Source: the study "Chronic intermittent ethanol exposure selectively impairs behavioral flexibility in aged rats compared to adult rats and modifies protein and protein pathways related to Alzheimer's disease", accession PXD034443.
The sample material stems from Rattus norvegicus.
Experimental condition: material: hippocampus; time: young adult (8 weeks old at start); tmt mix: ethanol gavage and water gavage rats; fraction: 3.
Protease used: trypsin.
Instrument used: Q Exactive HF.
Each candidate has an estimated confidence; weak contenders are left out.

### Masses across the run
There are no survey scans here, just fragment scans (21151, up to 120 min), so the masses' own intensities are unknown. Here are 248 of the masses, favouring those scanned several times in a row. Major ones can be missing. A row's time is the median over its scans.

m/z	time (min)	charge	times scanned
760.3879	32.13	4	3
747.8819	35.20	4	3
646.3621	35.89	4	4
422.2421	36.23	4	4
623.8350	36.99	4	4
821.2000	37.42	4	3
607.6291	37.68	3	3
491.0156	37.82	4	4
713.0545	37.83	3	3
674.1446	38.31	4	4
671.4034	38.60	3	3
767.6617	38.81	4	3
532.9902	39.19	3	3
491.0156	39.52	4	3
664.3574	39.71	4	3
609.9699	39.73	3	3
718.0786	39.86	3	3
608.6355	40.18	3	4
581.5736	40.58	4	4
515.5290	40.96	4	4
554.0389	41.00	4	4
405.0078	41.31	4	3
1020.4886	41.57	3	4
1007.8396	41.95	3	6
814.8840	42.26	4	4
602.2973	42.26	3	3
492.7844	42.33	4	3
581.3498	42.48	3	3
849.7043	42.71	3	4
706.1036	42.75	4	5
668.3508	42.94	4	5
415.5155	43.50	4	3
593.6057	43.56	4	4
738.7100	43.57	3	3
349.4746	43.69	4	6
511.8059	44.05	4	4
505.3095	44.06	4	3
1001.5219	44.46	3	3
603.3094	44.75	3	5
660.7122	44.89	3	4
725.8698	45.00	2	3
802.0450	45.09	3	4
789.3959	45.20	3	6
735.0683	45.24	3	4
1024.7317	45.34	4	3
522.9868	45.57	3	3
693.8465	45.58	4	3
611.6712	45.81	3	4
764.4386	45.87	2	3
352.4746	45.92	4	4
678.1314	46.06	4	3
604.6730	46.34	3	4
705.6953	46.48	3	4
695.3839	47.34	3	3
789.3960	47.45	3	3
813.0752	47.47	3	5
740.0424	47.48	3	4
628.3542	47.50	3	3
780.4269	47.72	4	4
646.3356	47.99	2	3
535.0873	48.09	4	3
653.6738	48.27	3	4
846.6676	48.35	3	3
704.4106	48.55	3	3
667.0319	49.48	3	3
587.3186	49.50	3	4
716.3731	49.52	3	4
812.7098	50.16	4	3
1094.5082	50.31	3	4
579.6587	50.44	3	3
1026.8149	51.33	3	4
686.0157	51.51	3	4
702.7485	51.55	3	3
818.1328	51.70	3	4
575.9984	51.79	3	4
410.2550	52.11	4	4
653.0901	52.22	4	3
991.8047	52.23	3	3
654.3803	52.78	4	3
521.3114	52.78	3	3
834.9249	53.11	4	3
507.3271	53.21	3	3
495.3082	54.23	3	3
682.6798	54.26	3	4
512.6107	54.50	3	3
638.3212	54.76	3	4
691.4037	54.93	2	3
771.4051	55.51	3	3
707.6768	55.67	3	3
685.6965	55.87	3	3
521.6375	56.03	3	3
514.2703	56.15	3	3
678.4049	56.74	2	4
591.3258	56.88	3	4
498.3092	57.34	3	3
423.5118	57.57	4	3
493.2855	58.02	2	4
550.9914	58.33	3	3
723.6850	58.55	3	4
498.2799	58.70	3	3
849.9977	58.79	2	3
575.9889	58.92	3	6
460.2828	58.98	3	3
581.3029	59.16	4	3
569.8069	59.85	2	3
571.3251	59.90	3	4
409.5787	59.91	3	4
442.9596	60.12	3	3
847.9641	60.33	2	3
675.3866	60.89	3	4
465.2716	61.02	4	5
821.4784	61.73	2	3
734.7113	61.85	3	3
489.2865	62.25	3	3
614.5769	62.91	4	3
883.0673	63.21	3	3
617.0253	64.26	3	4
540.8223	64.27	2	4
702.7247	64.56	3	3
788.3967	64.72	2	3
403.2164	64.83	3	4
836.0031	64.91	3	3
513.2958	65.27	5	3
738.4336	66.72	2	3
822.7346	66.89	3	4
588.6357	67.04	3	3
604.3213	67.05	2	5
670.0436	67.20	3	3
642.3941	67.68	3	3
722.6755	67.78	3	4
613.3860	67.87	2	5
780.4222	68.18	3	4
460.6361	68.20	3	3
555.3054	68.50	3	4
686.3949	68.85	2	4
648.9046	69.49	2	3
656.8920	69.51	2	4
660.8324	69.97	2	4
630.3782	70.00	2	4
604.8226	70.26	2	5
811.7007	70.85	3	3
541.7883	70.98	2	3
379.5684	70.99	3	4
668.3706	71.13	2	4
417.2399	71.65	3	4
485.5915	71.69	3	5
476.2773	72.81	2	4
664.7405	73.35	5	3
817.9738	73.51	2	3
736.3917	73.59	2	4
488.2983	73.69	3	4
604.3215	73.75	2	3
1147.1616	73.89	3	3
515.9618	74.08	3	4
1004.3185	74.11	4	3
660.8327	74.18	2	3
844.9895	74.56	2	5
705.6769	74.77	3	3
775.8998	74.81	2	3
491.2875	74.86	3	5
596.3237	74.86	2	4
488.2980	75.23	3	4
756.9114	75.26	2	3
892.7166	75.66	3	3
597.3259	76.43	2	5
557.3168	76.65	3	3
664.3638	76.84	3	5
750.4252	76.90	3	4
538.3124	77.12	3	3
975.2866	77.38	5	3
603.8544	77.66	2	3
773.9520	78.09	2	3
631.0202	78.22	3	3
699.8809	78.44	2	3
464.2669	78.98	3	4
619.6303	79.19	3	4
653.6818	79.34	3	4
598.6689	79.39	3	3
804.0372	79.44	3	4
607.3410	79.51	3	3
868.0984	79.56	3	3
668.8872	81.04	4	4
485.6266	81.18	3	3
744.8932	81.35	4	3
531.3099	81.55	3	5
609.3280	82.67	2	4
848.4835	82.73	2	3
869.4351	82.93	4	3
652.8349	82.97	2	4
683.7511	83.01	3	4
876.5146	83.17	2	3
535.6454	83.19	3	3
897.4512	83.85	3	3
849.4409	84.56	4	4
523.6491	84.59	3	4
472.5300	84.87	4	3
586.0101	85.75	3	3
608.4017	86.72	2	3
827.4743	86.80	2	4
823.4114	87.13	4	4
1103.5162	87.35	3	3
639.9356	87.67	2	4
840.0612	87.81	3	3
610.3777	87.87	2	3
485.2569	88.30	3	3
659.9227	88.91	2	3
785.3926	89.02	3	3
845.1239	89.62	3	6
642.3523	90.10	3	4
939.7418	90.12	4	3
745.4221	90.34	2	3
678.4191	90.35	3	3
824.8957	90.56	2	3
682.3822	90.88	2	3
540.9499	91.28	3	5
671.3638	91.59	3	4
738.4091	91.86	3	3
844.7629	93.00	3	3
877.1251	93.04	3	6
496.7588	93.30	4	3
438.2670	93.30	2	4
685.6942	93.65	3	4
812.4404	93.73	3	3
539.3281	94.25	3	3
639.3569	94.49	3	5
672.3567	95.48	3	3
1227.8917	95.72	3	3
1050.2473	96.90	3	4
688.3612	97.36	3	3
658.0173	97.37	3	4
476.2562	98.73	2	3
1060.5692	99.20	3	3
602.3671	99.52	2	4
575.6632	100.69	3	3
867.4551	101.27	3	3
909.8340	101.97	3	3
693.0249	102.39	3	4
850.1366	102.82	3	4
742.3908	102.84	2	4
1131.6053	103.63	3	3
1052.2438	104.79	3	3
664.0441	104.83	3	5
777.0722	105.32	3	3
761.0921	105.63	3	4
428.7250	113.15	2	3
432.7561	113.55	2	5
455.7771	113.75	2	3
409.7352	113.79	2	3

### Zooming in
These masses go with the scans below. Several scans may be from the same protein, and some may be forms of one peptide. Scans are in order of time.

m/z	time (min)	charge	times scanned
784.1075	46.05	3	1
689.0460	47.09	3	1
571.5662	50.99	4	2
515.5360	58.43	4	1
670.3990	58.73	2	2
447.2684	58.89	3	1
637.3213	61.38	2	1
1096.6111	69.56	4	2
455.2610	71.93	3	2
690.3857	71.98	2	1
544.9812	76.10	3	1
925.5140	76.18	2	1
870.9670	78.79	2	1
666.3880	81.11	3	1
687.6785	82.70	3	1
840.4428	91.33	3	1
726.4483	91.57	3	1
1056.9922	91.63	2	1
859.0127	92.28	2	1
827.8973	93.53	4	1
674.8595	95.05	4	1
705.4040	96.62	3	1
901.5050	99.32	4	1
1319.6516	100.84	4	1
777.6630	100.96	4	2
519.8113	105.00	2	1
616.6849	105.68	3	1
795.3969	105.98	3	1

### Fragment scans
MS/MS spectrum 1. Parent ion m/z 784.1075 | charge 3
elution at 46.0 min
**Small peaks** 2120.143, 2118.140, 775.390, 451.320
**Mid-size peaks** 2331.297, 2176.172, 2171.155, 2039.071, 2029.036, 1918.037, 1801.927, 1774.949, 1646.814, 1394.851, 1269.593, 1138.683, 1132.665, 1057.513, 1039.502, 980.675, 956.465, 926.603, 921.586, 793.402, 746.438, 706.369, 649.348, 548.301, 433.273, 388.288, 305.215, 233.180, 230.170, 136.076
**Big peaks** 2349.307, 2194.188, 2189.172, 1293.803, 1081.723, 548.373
Matched peaks:
451.320,y1 +K(+304.21)
548.373,y2 +P
980.675,y3 +K(+304.21)
1081.723,y4 +T
1293.803,y6 +PD
1394.851,y7 +T
1918.037,y12
433.273,b1 +(+304.21)-Q
548.301,b2 +D
649.348,b3 +T
706.369,b4 +G
793.402,b5 +S
956.465,b6 +Y
1057.513,b7 +T
1269.593,b9 +PD
775.390,b5-H2O
1039.502,b7-H2O
746.438,PDTK(+304.21) internal
136.076,imm. Y
305.215,cleaved tag
Interpretation: (+304.21)-QDTGSYTPDTK(+304.21)PK(+304.21)
Confidence: 99%
From: Megalencephalic leukoencephalopathy with subcortical cysts 1 homolog (Human) (Predicted) (Mlc1, A6K7I4)

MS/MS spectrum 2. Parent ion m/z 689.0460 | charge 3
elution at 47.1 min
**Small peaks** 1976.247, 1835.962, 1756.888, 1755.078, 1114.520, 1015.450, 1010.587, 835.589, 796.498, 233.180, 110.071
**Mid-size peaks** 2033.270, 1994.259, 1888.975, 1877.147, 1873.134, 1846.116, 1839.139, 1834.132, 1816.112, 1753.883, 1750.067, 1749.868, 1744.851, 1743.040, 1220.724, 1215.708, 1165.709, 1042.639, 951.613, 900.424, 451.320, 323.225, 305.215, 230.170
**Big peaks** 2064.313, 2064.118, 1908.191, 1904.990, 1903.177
Matched peaks:
451.320,y1 +K(+304.21)
900.424,y4 +C(+57.02)C(+57.02)E
1015.450,y5 +D
1114.520,y6 +V
951.613,b3 +(+304.21)-K(+304.21)VD
1165.709,b5 +VD
305.215,cleaved tag
Interpretation: (+304.21)-K(+304.21)VDVDC(+57.02)C(+57.02)EK(+304.21)
Confidence: 80%
From: Lymphocyte antigen 6H (Ly6h, F1LNW6), if the peptide is right

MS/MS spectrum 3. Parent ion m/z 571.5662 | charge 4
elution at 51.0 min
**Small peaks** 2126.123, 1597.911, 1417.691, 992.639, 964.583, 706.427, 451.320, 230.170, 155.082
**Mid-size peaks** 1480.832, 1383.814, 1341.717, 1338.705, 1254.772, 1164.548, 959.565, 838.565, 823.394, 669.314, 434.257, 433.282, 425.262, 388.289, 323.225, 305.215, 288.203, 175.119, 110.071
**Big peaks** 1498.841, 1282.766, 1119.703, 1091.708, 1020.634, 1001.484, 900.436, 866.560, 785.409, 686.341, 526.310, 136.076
Matched peaks:
175.119,y1 +R
288.203,y2 +I
425.262,y3 +H
526.310,y4 +T
686.341,y5 +C(+57.02)
785.409,y6 +V
900.436,y7 +D
1001.484,y8 +T
1164.548,y9 +Y
1417.691,y12 +PGV
434.257,b1 +(+304.21)-E
866.560,b2 +K(+304.21)
1020.634,b4 +PG
1119.703,b5 +V
1282.766,b6 +Y
1383.814,b7 +T
1498.841,b8 +D
1597.911,b9 +V
669.314,y5-NH3
1480.832,b8-H2O
838.565,a2
992.639,a4
1091.708,a5
1254.772,a6
155.082,PG internal
110.071,imm. H
136.076,imm. Y
305.215,cleaved tag
Interpretation: (+304.21)-EK(+304.21)PGVYTDVC(+57.02)THIR
Confidence: 99%
From: Kallikrein i (Klk6, A0A1R3UDT9)

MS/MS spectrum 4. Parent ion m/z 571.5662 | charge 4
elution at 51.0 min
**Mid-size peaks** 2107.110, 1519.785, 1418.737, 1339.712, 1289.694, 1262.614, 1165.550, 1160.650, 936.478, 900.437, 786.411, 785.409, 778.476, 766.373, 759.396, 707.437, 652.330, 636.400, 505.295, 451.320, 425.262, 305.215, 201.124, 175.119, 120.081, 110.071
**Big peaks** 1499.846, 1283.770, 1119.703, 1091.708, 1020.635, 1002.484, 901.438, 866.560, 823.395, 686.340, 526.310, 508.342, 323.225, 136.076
Same precursor as scan 3 and at about the same time. Shared peaks include that scan's b4, b5, y1, y3, y4, y5, y6 and y7.
Matched peaks:
175.119,y1 +R
425.262,y3 +HI
526.310,y4 +T
686.340,y5 +C(+57.02)
785.409,y6 +V
900.437,y7 +D
866.560,b2 +(+304.21)-EK(+304.21)
1020.635,b4 +PG
1119.703,b5 +V
1091.708,a5
110.071,imm. H
136.076,imm. Y
305.215,cleaved tag
Interpretation: (+304.21)-EK(+304.21)PGVYTDVC(+57.02)THIR
Confidence: 99%
From: Kallikrein i (Klk6, A0A1R3UDT9)

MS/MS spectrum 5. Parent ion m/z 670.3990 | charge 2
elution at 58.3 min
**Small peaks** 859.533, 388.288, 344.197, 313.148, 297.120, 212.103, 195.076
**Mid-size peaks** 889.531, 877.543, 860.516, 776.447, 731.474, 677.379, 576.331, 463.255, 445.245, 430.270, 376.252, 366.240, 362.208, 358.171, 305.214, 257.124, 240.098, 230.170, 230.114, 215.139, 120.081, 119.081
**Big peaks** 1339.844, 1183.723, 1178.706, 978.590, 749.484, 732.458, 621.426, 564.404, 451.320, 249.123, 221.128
Matched peaks:
451.320,y1 +K(+304.21)
564.404,y2 +I
621.426,y3 +G
749.484,y4 +Q
877.543,y5 +Q
978.590,y6 +T
249.123,b2 +TF
362.208,b3 +I
463.255,b4 +T
731.474,y4-H2O
732.458,y4-NH3
860.516,y5-NH3
344.197,b3-H2O
445.245,b4-H2O
221.128,a2
212.103,TQ-H2O internal
215.139,IT internal
230.114,TQ internal
257.124,QQ internal
358.171,TQQ internal
120.081,imm. F
305.214,cleaved tag
Interpretation: TFITQQGIK(+304.21)
Confidence: 99%
From: AP-2 complex subunit mu (Ap2m1, P84092)

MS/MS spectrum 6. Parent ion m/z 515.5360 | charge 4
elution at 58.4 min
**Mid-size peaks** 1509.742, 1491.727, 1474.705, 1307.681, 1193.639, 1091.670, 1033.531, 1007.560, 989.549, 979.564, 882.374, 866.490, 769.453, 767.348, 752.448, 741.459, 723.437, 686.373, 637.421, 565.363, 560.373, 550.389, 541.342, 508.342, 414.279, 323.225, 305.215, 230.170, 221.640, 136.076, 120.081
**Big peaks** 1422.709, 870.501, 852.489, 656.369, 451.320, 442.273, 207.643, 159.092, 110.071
Matched peaks: -
Interpretation: none found

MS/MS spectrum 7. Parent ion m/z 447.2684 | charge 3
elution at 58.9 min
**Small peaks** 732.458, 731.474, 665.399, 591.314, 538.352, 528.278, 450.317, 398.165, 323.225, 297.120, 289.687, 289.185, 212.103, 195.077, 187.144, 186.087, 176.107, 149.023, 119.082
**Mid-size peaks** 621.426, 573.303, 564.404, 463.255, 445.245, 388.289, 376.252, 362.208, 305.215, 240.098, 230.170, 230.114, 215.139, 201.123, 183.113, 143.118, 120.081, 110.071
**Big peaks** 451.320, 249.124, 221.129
The same neutral mass as scan 5, in a different charge state. Shared peaks include scan 5's b2, b3, b4, y1, y2 and y3.
Matched peaks:
451.320,y1 +K(+304.21)
564.404,y2 +I
621.426,y3 +G
249.124,b2 +TF
362.208,b3 +I
463.255,b4 +T
591.314,b5 +Q
731.474,y4-H2O
732.458,y4-NH3
445.245,b4-H2O
573.303,b5-H2O
221.129,a2
186.087,QG internal
187.144,IT-CO internal
212.103,TQ-H2O internal
215.139,IT internal
230.114,TQ internal
120.081,imm. F
305.215,cleaved tag
Interpretation: TFITQQGIK(+304.21)
Confidence: 99%
From: AP-2 complex subunit mu (Ap2m1, P84092)

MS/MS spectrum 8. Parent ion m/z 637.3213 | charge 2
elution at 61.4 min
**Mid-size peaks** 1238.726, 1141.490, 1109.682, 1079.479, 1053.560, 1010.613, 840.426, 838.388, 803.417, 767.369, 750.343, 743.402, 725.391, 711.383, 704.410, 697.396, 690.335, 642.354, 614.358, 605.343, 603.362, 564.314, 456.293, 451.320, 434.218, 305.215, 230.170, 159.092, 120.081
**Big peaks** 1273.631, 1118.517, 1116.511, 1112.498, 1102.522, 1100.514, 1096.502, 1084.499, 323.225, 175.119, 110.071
Matched peaks:
175.119,y1 +R
434.218,y3 +C(+57.02)V
838.388,y7
564.314,b3 +(+304.21)-MGA
711.383,b4 +F
840.426,b5 +E
1273.631,prec
120.081,imm. F
305.215,cleaved tag
Interpretation: (+304.21)-MGAFEC(+57.02)VR
Confidence: 90%
From: Solute carrier family 25 member 36 (Slc25a36, D4ACN9)

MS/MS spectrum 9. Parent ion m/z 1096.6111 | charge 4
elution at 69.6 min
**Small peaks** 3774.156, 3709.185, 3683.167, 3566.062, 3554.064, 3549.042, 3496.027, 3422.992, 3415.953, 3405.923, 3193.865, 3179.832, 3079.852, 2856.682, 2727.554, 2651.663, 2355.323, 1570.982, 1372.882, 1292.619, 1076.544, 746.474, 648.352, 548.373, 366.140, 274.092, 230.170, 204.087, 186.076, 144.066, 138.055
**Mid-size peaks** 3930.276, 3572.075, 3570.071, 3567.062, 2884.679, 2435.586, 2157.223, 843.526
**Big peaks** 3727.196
Matched peaks: -
Interpretation: unidentified

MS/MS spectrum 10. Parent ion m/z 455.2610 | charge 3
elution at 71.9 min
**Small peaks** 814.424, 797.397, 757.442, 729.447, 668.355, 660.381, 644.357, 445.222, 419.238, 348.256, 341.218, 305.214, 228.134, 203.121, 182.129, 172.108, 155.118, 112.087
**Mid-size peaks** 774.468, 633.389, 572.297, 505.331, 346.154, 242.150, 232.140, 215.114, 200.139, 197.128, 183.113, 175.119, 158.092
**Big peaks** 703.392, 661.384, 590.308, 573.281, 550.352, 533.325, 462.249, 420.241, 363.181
Matched peaks:
175.119,y1 +R
232.140,y2 +G
363.181,y3 +M
462.249,y4 +V
590.308,y5 +Q
703.392,y6 +I
420.241,b1 +(+304.21)-D
533.325,b2 +I
661.384,b3 +Q
774.468,b4 +I
158.092,y1-NH3
215.114,y2-NH3
346.154,y3-NH3
445.222,y4-NH3
573.281,y5-NH3
814.424,y7-NH3
644.357,b3-NH3
757.442,b4-NH3
505.331,a2
633.389,a3
200.139,QV-CO internal
228.134,QV internal
242.150,IQ internal
341.218,IQV internal
112.087,imm. R-NH3
305.214,cleaved tag
Interpretation: (+304.21)-DIQIQVMGR
Confidence: 99%
From: Adenylyl cyclase-associated protein 2 (Cap2, P52481)

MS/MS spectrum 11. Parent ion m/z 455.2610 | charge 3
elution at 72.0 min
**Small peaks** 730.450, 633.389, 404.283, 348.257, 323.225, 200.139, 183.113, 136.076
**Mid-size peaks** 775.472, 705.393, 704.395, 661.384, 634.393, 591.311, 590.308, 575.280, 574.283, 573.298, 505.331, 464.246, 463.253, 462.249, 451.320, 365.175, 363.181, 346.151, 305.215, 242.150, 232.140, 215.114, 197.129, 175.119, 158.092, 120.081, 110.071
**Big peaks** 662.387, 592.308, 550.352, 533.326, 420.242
The same precursor as scan 10 and at about the same time. The peaks in common include that scan's b1, b2, b3, y1, y2, y3, y4 and y5.
Matched peaks:
175.119,y1 +R
232.140,y2 +G
363.181,y3 +M
462.249,y4 +V
590.308,y5 +Q
420.242,b1 +(+304.21)-D
533.326,b2 +I
661.384,b3 +Q
158.092,y1-NH3
215.114,y2-NH3
346.151,y3-NH3
505.331,a2
633.389,a3
242.150,IQ internal
305.215,cleaved tag
Interpretation: (+304.21)-DIQIQVMGR
Confidence: 99%
From: Adenylyl cyclase-associated protein 2 (Cap2, P52481)

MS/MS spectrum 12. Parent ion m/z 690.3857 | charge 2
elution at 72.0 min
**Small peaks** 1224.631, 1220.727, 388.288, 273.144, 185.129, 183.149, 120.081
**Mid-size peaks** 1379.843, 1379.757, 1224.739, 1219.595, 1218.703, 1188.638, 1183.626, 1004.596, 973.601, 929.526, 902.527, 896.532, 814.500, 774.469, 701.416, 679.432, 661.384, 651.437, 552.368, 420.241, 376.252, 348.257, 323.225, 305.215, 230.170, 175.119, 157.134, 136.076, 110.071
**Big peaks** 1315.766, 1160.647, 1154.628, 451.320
Relative to scan 10, this peptide measures about 16.00 Da heavier. Shared peaks include that scan's b1, b3, b4 and y1.
Matched peaks:
175.119,y1 +R
420.241,b1 +(+304.21)-D
661.384,b3 +IQ
774.469,b4 +I
902.527,b5 +Q
896.532,y8-CH4SO
1379.757,prec
305.215,cleaved tag
Interpretation: (+304.21)-DIQIQVM(+15.99)GR
Confidence: 90%
From: Adenylyl cyclase-associated protein 2 (Cap2, P52481)

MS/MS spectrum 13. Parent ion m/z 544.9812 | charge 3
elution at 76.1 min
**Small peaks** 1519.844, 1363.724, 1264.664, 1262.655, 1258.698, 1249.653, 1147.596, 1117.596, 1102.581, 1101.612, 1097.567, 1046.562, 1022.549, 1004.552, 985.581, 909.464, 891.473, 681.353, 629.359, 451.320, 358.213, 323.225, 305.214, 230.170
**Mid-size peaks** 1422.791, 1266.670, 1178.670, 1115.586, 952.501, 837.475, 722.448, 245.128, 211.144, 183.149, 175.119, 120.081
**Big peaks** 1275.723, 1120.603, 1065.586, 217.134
Matched peaks:
175.119,y1 +R
722.448,y3 +K(+304.21)D
837.475,y4 +D
952.501,y5 +D
1065.586,y6 +I
1178.670,y7 +I
1275.723,y8 +P
1422.791,y9 +F
1519.844,y10 +P
211.144,b2 +LP
358.213,b3 +F
1258.698,y8-NH3
629.359,y8-H2O^2
183.149,a2
217.134,PF-CO internal
245.128,PF internal
120.081,imm. F
305.214,cleaved tag
Interpretation: LPFPIIDDK(+304.21)DR
Confidence: 99%
From: Peroxiredoxin-6 (Prdx6, O35244)

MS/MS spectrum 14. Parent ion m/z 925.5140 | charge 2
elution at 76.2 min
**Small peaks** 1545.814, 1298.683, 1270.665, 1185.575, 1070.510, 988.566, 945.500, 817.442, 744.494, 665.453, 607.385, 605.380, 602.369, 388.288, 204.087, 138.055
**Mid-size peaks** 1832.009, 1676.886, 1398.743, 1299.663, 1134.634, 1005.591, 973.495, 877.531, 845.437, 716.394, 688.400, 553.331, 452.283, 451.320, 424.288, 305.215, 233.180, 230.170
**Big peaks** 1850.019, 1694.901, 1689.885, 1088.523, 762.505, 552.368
Matched peaks:
451.320,y1 +K(+304.21)
552.368,y2 +T
665.453,y3 +I
762.505,y4 +P
877.531,y5 +D
1005.591,y6 +Q
1134.634,y7 +E
1398.743,y9 +TY
452.283,b1 +(+304.21)-F
553.331,b2 +T
716.394,b3 +Y
845.437,b4 +E
973.495,b5 +Q
1088.523,b6 +D
1185.575,b7 +P
744.494,y4-H2O
988.566,y6-NH3
1070.510,b6-H2O
424.288,a1
688.400,a3
817.442,a4
945.500,a5
1850.019,prec
305.215,cleaved tag
Interpretation: (+304.21)-FTYEQDPITK(+304.21)
Confidence: 99%
From: Signal transducer and activator of transcription 1 (Stat1, A0A0G2JX93)

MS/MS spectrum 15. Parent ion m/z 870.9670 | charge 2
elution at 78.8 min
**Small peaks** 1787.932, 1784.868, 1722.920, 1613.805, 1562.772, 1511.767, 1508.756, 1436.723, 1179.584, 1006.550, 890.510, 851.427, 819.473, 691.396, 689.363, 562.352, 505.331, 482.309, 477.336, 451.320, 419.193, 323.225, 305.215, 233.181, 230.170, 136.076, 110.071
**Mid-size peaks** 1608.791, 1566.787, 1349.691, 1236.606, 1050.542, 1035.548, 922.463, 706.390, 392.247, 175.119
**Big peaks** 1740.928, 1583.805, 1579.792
Matched peaks:
175.119,y1 +R
706.390,y6
819.473,y7 +L
890.510,y8 +A
1050.542,y9 +C(+57.02)
1179.584,y10 +E
1236.606,y11 +G
1349.691,y12 +I
392.247,b1 +(+304.21)-S
505.331,b2 +I
562.352,b3 +G
691.396,b4 +E
851.427,b5 +C(+57.02)
922.463,b6 +A
1035.548,b7 +L
689.363,y6-NH3
477.336,a2
1740.928,prec
419.193,PSAY internal
136.076,imm. Y
305.215,cleaved tag
Interpretation: (+304.21)-SIGEC(+57.02)ALPSAYIR
Confidence: 99%
From: Ral GTPase activating protein catalytic subunit alpha 1 (Ralgapa1, A0A8I5Y6U1)

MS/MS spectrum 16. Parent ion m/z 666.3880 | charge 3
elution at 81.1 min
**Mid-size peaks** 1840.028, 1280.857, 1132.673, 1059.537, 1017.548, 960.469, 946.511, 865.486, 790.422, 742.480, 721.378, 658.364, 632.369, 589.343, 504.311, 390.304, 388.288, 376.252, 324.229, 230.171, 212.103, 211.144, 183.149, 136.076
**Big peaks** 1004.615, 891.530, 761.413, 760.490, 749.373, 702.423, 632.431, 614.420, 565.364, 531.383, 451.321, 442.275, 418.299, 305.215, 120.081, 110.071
Matched peaks:
451.321,y1 +K(+304.21)
565.364,y2 +N
702.423,y3 +H
865.486,y4 +Y
418.299,b1 +(+304.21)-I
531.383,b2 +I
632.431,b3 +T
760.490,b4 +Q
891.530,b5 +M
1004.615,b6 +L
1132.673,b7 +Q
614.420,b3-H2O
742.480,b4-H2O
390.304,a1
110.071,imm. H
136.076,imm. Y
305.215,cleaved tag
Interpretation: (+304.21)-IITQMLQYHNK(+304.21)
Confidence: 99%
From: Calcium-activated potassium channel subunit alpha-1 (Kcnma1, Q62976)
Probably mixed in: (+304.21)-AQQEFAAGVFSNPAVR (3+, m/z 666.02): y4 442.275, b2 504.311, b3 632.369, b4 761.413, y7 790.422, y9 946.511, y10 1017.548

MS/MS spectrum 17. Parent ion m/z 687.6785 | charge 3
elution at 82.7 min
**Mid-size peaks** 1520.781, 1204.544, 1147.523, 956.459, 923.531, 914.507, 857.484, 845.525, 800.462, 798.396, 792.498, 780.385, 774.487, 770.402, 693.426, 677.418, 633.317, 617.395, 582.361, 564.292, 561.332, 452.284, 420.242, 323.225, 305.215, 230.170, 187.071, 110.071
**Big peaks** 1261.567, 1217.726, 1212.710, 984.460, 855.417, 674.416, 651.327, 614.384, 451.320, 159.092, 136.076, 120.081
Matched peaks:
451.320,y1 +K(+304.21)
614.384,y2 +Y
800.462,y3 +W
857.484,y4 +G
914.507,y5 +G
420.242,b1 +(+304.21)-D
564.292,b3 +GS
651.327,b4 +S
798.396,b5 +F
855.417,b6 +G
984.460,b7 +E
1147.523,b8 +Y
1204.544,b9 +G
1261.567,b10 +G
633.317,b4-H2O
780.385,b5-H2O
770.402,a5
956.459,a7
187.071,GE internal
120.081,imm. F
136.076,imm. Y
159.092,imm. W
305.215,cleaved tag
Interpretation: (+304.21)-DGSSFGEYGGWYK(+304.21)
Confidence: 99%
From: Kinesin light chain 1 (Klc1, P37285)

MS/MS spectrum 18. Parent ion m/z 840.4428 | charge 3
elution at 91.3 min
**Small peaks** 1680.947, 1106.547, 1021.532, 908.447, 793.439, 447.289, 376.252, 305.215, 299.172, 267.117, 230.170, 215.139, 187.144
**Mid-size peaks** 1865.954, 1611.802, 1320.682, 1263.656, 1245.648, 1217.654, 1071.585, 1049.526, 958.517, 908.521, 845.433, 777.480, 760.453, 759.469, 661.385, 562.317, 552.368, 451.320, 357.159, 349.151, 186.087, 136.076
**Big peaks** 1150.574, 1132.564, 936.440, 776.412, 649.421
Matched peaks:
451.320,y1 +K(+304.21)
552.368,y2 +T
649.421,y3 +P
777.480,y4 +Q
908.521,y5 +M
1071.585,y6 +Y
376.252,b1 +(+304.21)-A
447.289,b2 +A
562.317,b3 +D
661.385,b4 +V
776.412,b5 +D
936.440,b6 +C(+57.02)
1049.526,b7 +L
1150.574,b8 +T
1263.656,b9 +L
1320.682,b10 +G
1611.802,b12 +QY
759.469,y4-H2O
760.453,y4-NH3
1132.564,b8-H2O
1245.648,b9-H2O
908.447,a6
1021.532,a7
186.087,GQ internal
187.144,LT-CO internal
215.139,LT internal
299.172,LGQ internal
349.151,GQY internal
357.159,MQP internal
136.076,imm. Y
305.215,cleaved tag
Interpretation: (+304.21)-AADVDC(+57.02)LTLGQYMQPTK(+304.21)
Confidence: 99%
From: Lipoyl synthase, mitochondrial (Lias, Q5XIH4)

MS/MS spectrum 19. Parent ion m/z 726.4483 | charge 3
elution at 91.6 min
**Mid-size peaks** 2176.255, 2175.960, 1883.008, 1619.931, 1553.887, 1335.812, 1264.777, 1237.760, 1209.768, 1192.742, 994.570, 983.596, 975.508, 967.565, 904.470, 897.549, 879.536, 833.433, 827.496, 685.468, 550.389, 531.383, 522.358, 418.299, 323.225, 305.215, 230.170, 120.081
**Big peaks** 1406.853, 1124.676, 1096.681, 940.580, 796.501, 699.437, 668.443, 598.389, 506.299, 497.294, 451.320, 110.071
Matched peaks:
451.320,y1 +K(+304.21)
598.389,y2 +F
699.437,y3 +T
827.496,y4 +Q
940.580,y5 +L
418.299,b1 +(+304.21)-L
531.383,b2 +I
668.443,b3 +H
796.501,b4 +Q
897.549,b5 +T
506.299,b6^2 +N
1124.676,b7 +L
1237.760,b8 +I
879.536,b5-H2O
994.570,b6-NH3
497.294,b6-H2O^2
1096.681,a7
1209.768,a8
110.071,imm. H
120.081,imm. F
305.215,cleaved tag
Interpretation: (+304.21)-LIHQTNLILQTFK(+304.21)
Confidence: 99%
From: Programmed cell death protein 10 (Pdcd10, Q6NX65)

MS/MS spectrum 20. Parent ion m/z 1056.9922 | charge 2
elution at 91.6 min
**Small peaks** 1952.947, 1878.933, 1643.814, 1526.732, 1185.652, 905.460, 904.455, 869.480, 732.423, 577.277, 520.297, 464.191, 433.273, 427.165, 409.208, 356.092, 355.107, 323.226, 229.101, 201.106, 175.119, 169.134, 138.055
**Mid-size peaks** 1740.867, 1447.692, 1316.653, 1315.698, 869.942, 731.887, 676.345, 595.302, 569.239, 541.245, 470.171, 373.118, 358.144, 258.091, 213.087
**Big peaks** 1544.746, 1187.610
Matched peaks:
175.119,y1 +R
464.191,y3 +C(+57.02)E
577.277,y4 +I
676.345,y5 +V
904.455,y7 +VE
1187.610,y10 +PSV
1316.653,y11 +E
1447.692,y12 +M
1544.746,y13 +P
1643.814,y14 +V
1740.867,y15 +P
1952.947,y17 +PD
258.091,b2 +C(+57.02)P
373.118,b3 +D
470.171,b4 +P
569.239,b5 +V
1526.732,y13-H2O
355.107,b3-H2O
541.245,a5
201.106,PM-CO internal
213.087,PD internal
229.101,PM internal
358.144,PME internal
409.208,PDPV internal
Interpretation: C(+57.02)PDPVPMEPSVVEVIC(+57.02)ER
Confidence: 99%
From: Vacuolar protein sorting-associated protein 51 homolog (Vps51, A6HZC7)

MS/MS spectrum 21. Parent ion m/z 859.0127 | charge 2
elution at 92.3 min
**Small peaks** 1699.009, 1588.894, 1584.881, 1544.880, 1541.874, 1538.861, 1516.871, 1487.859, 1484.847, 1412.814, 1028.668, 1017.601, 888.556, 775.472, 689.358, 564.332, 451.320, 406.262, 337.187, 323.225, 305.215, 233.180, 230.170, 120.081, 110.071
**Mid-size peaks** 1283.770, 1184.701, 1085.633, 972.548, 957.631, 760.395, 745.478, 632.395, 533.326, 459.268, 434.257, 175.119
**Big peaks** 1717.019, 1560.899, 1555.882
Matched peaks:
175.119,y1 +R
459.268,y4 +GQV
689.358,y6 +TE
760.395,y7 +A
972.548,y9 +LV
1085.633,y10 +L
1184.701,y11 +V
1283.770,y12 +V
434.257,b1 +(+304.21)-E
533.326,b2 +V
632.395,b3 +V
745.478,b4 +L
957.631,b6 +LV
1028.668,b7 +A
406.262,a1
1717.019,prec
305.215,cleaved tag
Interpretation: (+304.21)-EVVLLVATEGQVR
Confidence: 99%
From: Aggrecan core protein (Acan, P07897)

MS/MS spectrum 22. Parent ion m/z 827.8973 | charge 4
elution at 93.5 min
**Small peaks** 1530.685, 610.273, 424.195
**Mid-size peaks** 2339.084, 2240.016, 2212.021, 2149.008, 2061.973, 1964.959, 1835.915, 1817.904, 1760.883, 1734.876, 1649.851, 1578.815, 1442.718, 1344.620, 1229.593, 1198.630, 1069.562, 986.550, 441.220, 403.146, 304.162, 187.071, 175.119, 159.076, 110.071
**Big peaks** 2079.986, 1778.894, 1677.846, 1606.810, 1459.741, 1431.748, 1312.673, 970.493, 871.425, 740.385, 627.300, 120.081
Matched peaks:
175.119,y1 +R
304.162,y2 +E
441.220,y3 +H
627.300,y4 +W
740.385,y5 +I
871.425,y6 +M
970.493,y7 +V
1069.562,y8 +V
1229.593,y9 +C(+57.02)
1344.620,y10 +D
1530.685,y12 +GE
986.550,b5
1198.630,b7 +PD
1312.673,b8 +N
1459.741,b9 +F
1606.810,b10 +F
1677.846,b11 +A
1778.894,b12 +T
1835.915,b13 +G
1964.959,b14 +E
2079.986,b15 +D
2240.016,b16 +C(+57.02)
2339.084,b17 +V
424.195,y3-NH3
610.273,y4-NH3
1442.718,b9-NH3
1760.883,b12-H2O
1817.904,b13-H2O
2061.973,b15-H2O
1431.748,a9
1578.815,a10
1649.851,a11
2212.021,a16
159.076,TG internal
187.071,GE internal
403.146,TGED internal
110.071,imm. H
120.081,imm. F
Interpretation: (+304.21)-WRPNQPDNFFATGEDC(+57.02)VVMIWHER
Confidence: 95%
From: Aggrecan core protein (Acan, P07897)

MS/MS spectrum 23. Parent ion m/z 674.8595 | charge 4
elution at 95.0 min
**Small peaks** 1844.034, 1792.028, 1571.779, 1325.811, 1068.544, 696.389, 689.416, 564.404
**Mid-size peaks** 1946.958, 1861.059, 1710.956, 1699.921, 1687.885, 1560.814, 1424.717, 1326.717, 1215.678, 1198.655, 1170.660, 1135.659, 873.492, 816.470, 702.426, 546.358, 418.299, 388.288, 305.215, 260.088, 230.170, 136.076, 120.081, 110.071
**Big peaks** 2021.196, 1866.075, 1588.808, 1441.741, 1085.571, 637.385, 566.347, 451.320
Matched peaks:
451.320,y1 +K(+304.21)
566.347,y2 +D
637.385,y3 +A
702.426,b3 +(+304.21)-FLH
816.470,b4 +N
873.492,b5 +G
1085.571,b7 +PD
1198.655,b8 +L
1326.717,b9 +Q
1441.741,b10 +D
1588.808,b11 +F
1687.885,b12 +V
1946.958,b15 +SGD
1068.544,b7-NH3
1424.717,b10-NH3
1571.779,b11-NH3
1170.660,a8
1560.814,a11
260.088,SGD internal
110.071,imm. H
120.081,imm. F
305.215,cleaved tag
Interpretation: (+304.21)-FLHNGPDLQDFVSGDLADK(+304.21)
Confidence: 98%
From: Lipoyl synthase, mitochondrial (Lias, Q5XIH4)

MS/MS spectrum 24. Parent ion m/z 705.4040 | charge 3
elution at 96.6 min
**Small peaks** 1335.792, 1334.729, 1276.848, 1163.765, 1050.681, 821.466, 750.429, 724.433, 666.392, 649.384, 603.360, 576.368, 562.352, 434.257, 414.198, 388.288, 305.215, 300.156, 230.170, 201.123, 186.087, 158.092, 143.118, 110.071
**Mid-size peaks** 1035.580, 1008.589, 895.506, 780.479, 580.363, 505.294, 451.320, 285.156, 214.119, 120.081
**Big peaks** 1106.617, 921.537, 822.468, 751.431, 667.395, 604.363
Matched peaks:
451.320,y1 +K(+304.21)
580.363,y2 +E
667.395,y3 +S
780.479,y4 +I
895.506,y5 +D
1008.589,y6 +L
434.257,b1 +(+304.21)-E
505.294,b2 +A
604.363,b3 +V
751.431,b4 +F
822.468,b5 +A
921.537,b6 +V
1035.580,b7 +N
1106.617,b8 +A
1334.729,b10 +LD
562.352,y2-H2O
649.384,y3-H2O
576.368,a3
158.092,NA-CO internal
186.087,NA internal
201.123,IS internal
214.119,VN internal
285.156,AVN internal
300.156,ALD internal
414.198,NALD internal
120.081,imm. F
305.215,cleaved tag
Interpretation: (+304.21)-EAVFAVNALDISEK(+304.21)
Confidence: 99%
From: Semaphorin-4D (Sema4d, A0A8I6G5Q1)

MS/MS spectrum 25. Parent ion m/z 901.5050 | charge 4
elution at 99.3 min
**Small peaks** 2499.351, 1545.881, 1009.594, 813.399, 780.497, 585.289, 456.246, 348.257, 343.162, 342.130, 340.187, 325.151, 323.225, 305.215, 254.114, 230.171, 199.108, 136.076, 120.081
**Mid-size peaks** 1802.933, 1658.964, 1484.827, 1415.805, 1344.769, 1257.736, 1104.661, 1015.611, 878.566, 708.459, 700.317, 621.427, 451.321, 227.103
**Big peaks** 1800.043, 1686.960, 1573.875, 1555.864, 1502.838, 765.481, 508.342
Matched peaks:
451.321,y1 +K(+304.21)
508.342,y2 +G
621.427,y3 +L
708.459,y4 +S
765.481,y5 +G
878.566,y6 +L
1104.661,y8 +PE
1015.611,b3 +(+304.21)-K(+304.21)YD
1257.736,b5 +LE
1344.769,b6 +S
1415.805,b7 +A
1502.838,b8 +S
1573.875,b9 +A
1686.960,b10 +I
1800.043,b11 +L
2499.351,b18
1484.827,b8-H2O
1555.864,b9-H2O
1545.881,a9
1658.964,a10
199.108,PE-CO internal
227.103,PE internal
340.187,PEL internal
342.130,EDP internal
343.162,PSSA internal
456.246,PSSAL internal
585.289,PSSALE internal
136.076,imm. Y
305.215,cleaved tag
Interpretation: (+304.21)-K(+304.21)YDLESASAILPSSALEDPELGSLGK(+304.21)
Confidence: 99%
From: Rab11 family-interacting protein 5 (Rab11fip5, A0A0G2K1W1)

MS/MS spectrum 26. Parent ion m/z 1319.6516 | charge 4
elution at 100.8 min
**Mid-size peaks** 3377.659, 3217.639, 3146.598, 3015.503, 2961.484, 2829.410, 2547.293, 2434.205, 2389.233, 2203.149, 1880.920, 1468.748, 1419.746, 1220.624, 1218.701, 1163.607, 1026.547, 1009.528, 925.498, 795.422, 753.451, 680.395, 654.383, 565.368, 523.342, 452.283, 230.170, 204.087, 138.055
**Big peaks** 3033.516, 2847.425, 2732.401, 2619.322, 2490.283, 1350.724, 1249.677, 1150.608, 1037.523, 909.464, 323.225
Matched peaks: -
Interpretation: not identified

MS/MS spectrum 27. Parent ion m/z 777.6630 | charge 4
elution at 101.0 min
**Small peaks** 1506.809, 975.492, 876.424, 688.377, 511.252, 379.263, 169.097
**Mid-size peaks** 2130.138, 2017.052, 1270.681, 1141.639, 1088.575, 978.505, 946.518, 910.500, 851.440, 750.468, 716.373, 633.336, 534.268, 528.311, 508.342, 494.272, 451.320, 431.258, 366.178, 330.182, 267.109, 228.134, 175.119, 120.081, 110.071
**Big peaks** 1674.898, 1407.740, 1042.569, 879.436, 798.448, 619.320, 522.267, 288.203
Matched peaks:
175.119,y1 +R
288.203,y2 +I
798.448,y7
1042.569,y9 +PF
1141.639,y10 +V
1270.681,y11 +E
1407.740,y12 +H
1506.809,y13 +V
1674.898,y15 +PA
2017.052,y18 +NLD
2130.138,y19 +I
522.267,b2 +(+304.21)-GC(+57.02)
619.320,b3 +P
716.373,b4 +P
879.436,b5 +Y
978.505,b6 +V
975.492,b15-NH3^2
494.272,a2
688.377,a4
851.440,a5
169.097,PA internal
228.134,IN internal
267.109,HE internal
366.178,VHE internal
511.252,PANID internal
534.268,PAVHE internal
633.336,PAVHEV internal
110.071,imm. H
120.081,imm. F
Interpretation: (+304.21)-GC(+57.02)PPYVINLDPAVHEVPFPANIDIR
Confidence: 99%
From: GPN-loop GTPase (Gpn1, A0A8I6ATM7)

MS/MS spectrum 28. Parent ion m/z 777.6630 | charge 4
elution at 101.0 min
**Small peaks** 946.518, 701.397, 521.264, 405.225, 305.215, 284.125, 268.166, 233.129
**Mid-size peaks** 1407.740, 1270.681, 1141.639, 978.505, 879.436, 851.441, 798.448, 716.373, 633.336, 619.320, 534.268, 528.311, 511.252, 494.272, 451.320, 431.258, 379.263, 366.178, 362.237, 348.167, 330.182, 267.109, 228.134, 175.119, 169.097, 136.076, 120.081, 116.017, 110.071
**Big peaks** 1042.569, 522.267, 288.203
Same precursor as scan 27 and at about the same time. The peaks in common include scan 27's b6, y1, y2, y7, y9, y10, y11 and y12.
Matched peaks:
175.119,y1 +R
288.203,y2 +I
701.397,y6
798.448,y7 +P
1042.569,y9 +PF
1141.639,y10 +V
1270.681,y11 +E
1407.740,y12 +H
362.237,b1 +(+304.21)-G
522.267,b2 +C(+57.02)
619.320,b3 +P
716.373,b4 +P
879.436,b5 +Y
978.505,b6 +V
494.272,a2
851.441,a5
169.097,PA internal
228.134,IN internal
267.109,HE internal
268.166,PAV internal
284.125,DPA internal
348.167,VHE-H2O internal
366.178,VHE internal
405.225,PAVH internal
511.252,PANID internal
534.268,PAVHE internal
633.336,PAVHEV internal
110.071,imm. H
120.081,imm. F
136.076,imm. Y
305.215,cleaved tag
Interpretation: (+304.21)-GC(+57.02)PPYVINLDPAVHEVPFPANIDIR
Confidence: 99%
From: GPN-loop GTPase (Gpn1, A0A8I6ATM7)

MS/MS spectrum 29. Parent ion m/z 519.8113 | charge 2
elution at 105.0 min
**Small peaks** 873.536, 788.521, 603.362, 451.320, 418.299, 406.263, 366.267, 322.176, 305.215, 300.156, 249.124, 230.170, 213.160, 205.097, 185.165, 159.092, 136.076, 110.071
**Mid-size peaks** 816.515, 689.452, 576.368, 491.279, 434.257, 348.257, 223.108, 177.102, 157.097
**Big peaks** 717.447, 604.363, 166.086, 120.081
Matched peaks:
166.086,y1 +F
223.108,y2 +G
322.176,y3 +V
434.257,b1 +(+304.21)-E
491.279,b2 +G
604.363,b3 +L
717.447,b4 +I
816.515,b5 +V
873.536,b6 +G
205.097,y2-H2O
406.263,a1
576.368,a3
689.452,a4
788.521,a5
157.097,VG internal
185.165,IV-CO internal
213.160,IV internal
120.081,imm. F
305.215,cleaved tag
Interpretation: (+304.21)-EGLIVGF
Confidence: 99%
From: Vacuolar protein sorting-associated protein 51 homolog (Vps51, A6HZC7)

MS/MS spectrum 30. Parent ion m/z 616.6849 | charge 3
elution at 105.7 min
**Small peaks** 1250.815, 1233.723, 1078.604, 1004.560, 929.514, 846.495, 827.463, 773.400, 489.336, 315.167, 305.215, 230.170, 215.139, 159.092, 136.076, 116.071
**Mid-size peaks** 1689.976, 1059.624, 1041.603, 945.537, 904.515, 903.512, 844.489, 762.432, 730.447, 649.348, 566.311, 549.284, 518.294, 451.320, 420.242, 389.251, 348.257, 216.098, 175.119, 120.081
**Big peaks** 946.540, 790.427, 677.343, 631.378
Matched peaks:
175.119,y1 +R
389.251,y3 +TL
518.294,y4 +E
631.378,y5 +L
730.447,y6 +V
844.489,y7 +N
945.537,y8 +T
420.242,b1 +(+304.21)-D
549.284,b2 +E
677.343,b3 +Q
790.427,b4 +L
903.512,b5 +L
1004.560,b6 +T
827.463,y7-NH3
1041.603,y9-NH3
773.400,b4-NH3
649.348,a3
762.432,a4
215.139,LT internal
216.098,TN internal
315.167,TNV internal
305.215,cleaved tag
904.515,b5 M+1
Interpretation: (+304.21)-DEQLLTNVLETLR
Confidence: 99%
From: Cleavage and polyadenylation specificity factor subunit 2 (Cpsf2, A0A0G2KA08)

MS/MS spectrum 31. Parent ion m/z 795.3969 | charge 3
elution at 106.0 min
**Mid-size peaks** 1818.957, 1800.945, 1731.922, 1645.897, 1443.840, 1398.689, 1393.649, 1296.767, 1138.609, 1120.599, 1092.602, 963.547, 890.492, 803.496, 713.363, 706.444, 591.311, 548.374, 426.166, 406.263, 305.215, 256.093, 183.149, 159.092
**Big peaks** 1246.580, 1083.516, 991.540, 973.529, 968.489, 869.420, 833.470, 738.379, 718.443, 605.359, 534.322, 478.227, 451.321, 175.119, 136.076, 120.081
Matched peaks:
175.119,y1 +R
478.227,y4 +STD
591.311,y5 +L
738.379,y6 +F
869.420,y7 +M
968.489,y8 +V
1083.516,y9 +D
1246.580,y10 +Y
1393.649,y11 +F
406.263,b1 +(+304.21)-T
534.322,b2 +Q
605.359,b3 +A
718.443,b4 +L
833.470,b5 +D
890.492,b6 +G
991.540,b7 +T
1138.609,b8 +F
973.529,b7-H2O
1120.599,b8-H2O
1398.689,b10-H2O
963.547,a7
426.166,FYD internal
120.081,imm. F
136.076,imm. Y
305.215,cleaved tag
Interpretation: (+304.21)-TQALDGTFYDVMFLSTDR
Confidence: 99%
From: Semaphorin-4D (Sema4d, A0A8I6G5Q1)

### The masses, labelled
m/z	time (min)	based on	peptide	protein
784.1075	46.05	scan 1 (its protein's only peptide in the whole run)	(+304.21)-QDTGSYTPDTK(+304.21)PK(+304.21)	Mlc1 (rests on one peptide)
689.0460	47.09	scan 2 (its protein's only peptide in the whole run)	(+304.21)-K(+304.21)VDVDC(+57.02)C(+57.02)EK(+304.21) (uncertain)	Ly6h, if the peptide is right (rests on one peptide)
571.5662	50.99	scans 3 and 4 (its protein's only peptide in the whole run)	(+304.21)-EK(+304.21)PGVYTDVC(+57.02)THIR	Klk6 (rests on one peptide)
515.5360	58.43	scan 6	no label	-
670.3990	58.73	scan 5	TFITQQGIK(+304.21)	Ap2m1
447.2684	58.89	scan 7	TFITQQGIK(+304.21)	Ap2m1
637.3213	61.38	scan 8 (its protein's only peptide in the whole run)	(+304.21)-MGAFEC(+57.02)VR	Slc25a36 (rests on one peptide)
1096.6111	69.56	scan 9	no label	-
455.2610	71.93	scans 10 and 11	(+304.21)-DIQIQVMGR	Cap2
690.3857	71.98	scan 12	(+304.21)-DIQIQVM(+15.99)GR	Cap2
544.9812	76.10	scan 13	LPFPIIDDK(+304.21)DR	Prdx6
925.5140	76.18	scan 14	(+304.21)-FTYEQDPITK(+304.21)	Stat1
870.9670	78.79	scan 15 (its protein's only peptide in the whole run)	(+304.21)-SIGEC(+57.02)ALPSAYIR	Ralgapa1 (rests on one peptide)
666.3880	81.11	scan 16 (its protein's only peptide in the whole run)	(+304.21)-IITQMLQYHNK(+304.21)	Kcnma1 (rests on one peptide)
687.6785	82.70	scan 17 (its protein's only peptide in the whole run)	(+304.21)-DGSSFGEYGGWYK(+304.21)	Klc1 (rests on one peptide)
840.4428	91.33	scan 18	(+304.21)-AADVDC(+57.02)LTLGQYMQPTK(+304.21)	Lias
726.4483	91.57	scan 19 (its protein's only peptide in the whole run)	(+304.21)-LIHQTNLILQTFK(+304.21)	Pdcd10 (rests on one peptide)
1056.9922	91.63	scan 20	C(+57.02)PDPVPMEPSVVEVIC(+57.02)ER	Vps51
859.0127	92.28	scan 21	(+304.21)-EVVLLVATEGQVR	Acan
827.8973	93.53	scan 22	(+304.21)-WRPNQPDNFFATGEDC(+57.02)VVMIWHER	Acan
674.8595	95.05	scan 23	(+304.21)-FLHNGPDLQDFVSGDLADK(+304.21)	Lias
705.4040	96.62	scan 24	(+304.21)-EAVFAVNALDISEK(+304.21)	Sema4d
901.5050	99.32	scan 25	(+304.21)-K(+304.21)YDLESASAILPSSALEDPELGSLGK(+304.21)	Rab11fip5
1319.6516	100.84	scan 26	no label	-
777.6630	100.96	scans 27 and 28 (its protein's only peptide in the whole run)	(+304.21)-GC(+57.02)PPYVINLDPAVHEVPFPANIDIR	Gpn1 (rests on one peptide)
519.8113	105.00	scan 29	(+304.21)-EGLIVGF	Vps51
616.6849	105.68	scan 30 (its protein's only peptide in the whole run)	(+304.21)-DEQLLTNVLETLR	Cpsf2 (rests on one peptide)
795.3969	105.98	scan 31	(+304.21)-TQALDGTFYDVMFLSTDR	Sema4d

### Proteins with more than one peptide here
- Scans 18 and 23: 2 peptides of Lipoyl synthase, mitochondrial (Lias, Q5XIH4). These scans cover residues 37-55 and 297-313 of its 373 residues.
- Scans 20 and 29: 2 peptides of Vacuolar protein sorting-associated protein 51 homolog (Vps51, A6HZC7). These scans cover residues 491-497 and 764-781 of its 782 residues.
- Scans 21 and 22: 2 peptides of Aggrecan core protein (Acan, P07897). These scans cover residues 83-95 and 1995-2018 of its 2124 residues.
- Scans 24 and 31: 2 peptides of Semaphorin-4D (Sema4d, A0A8I6G5Q1). These scans cover residues 68-81 and 428-445 of its 862 residues.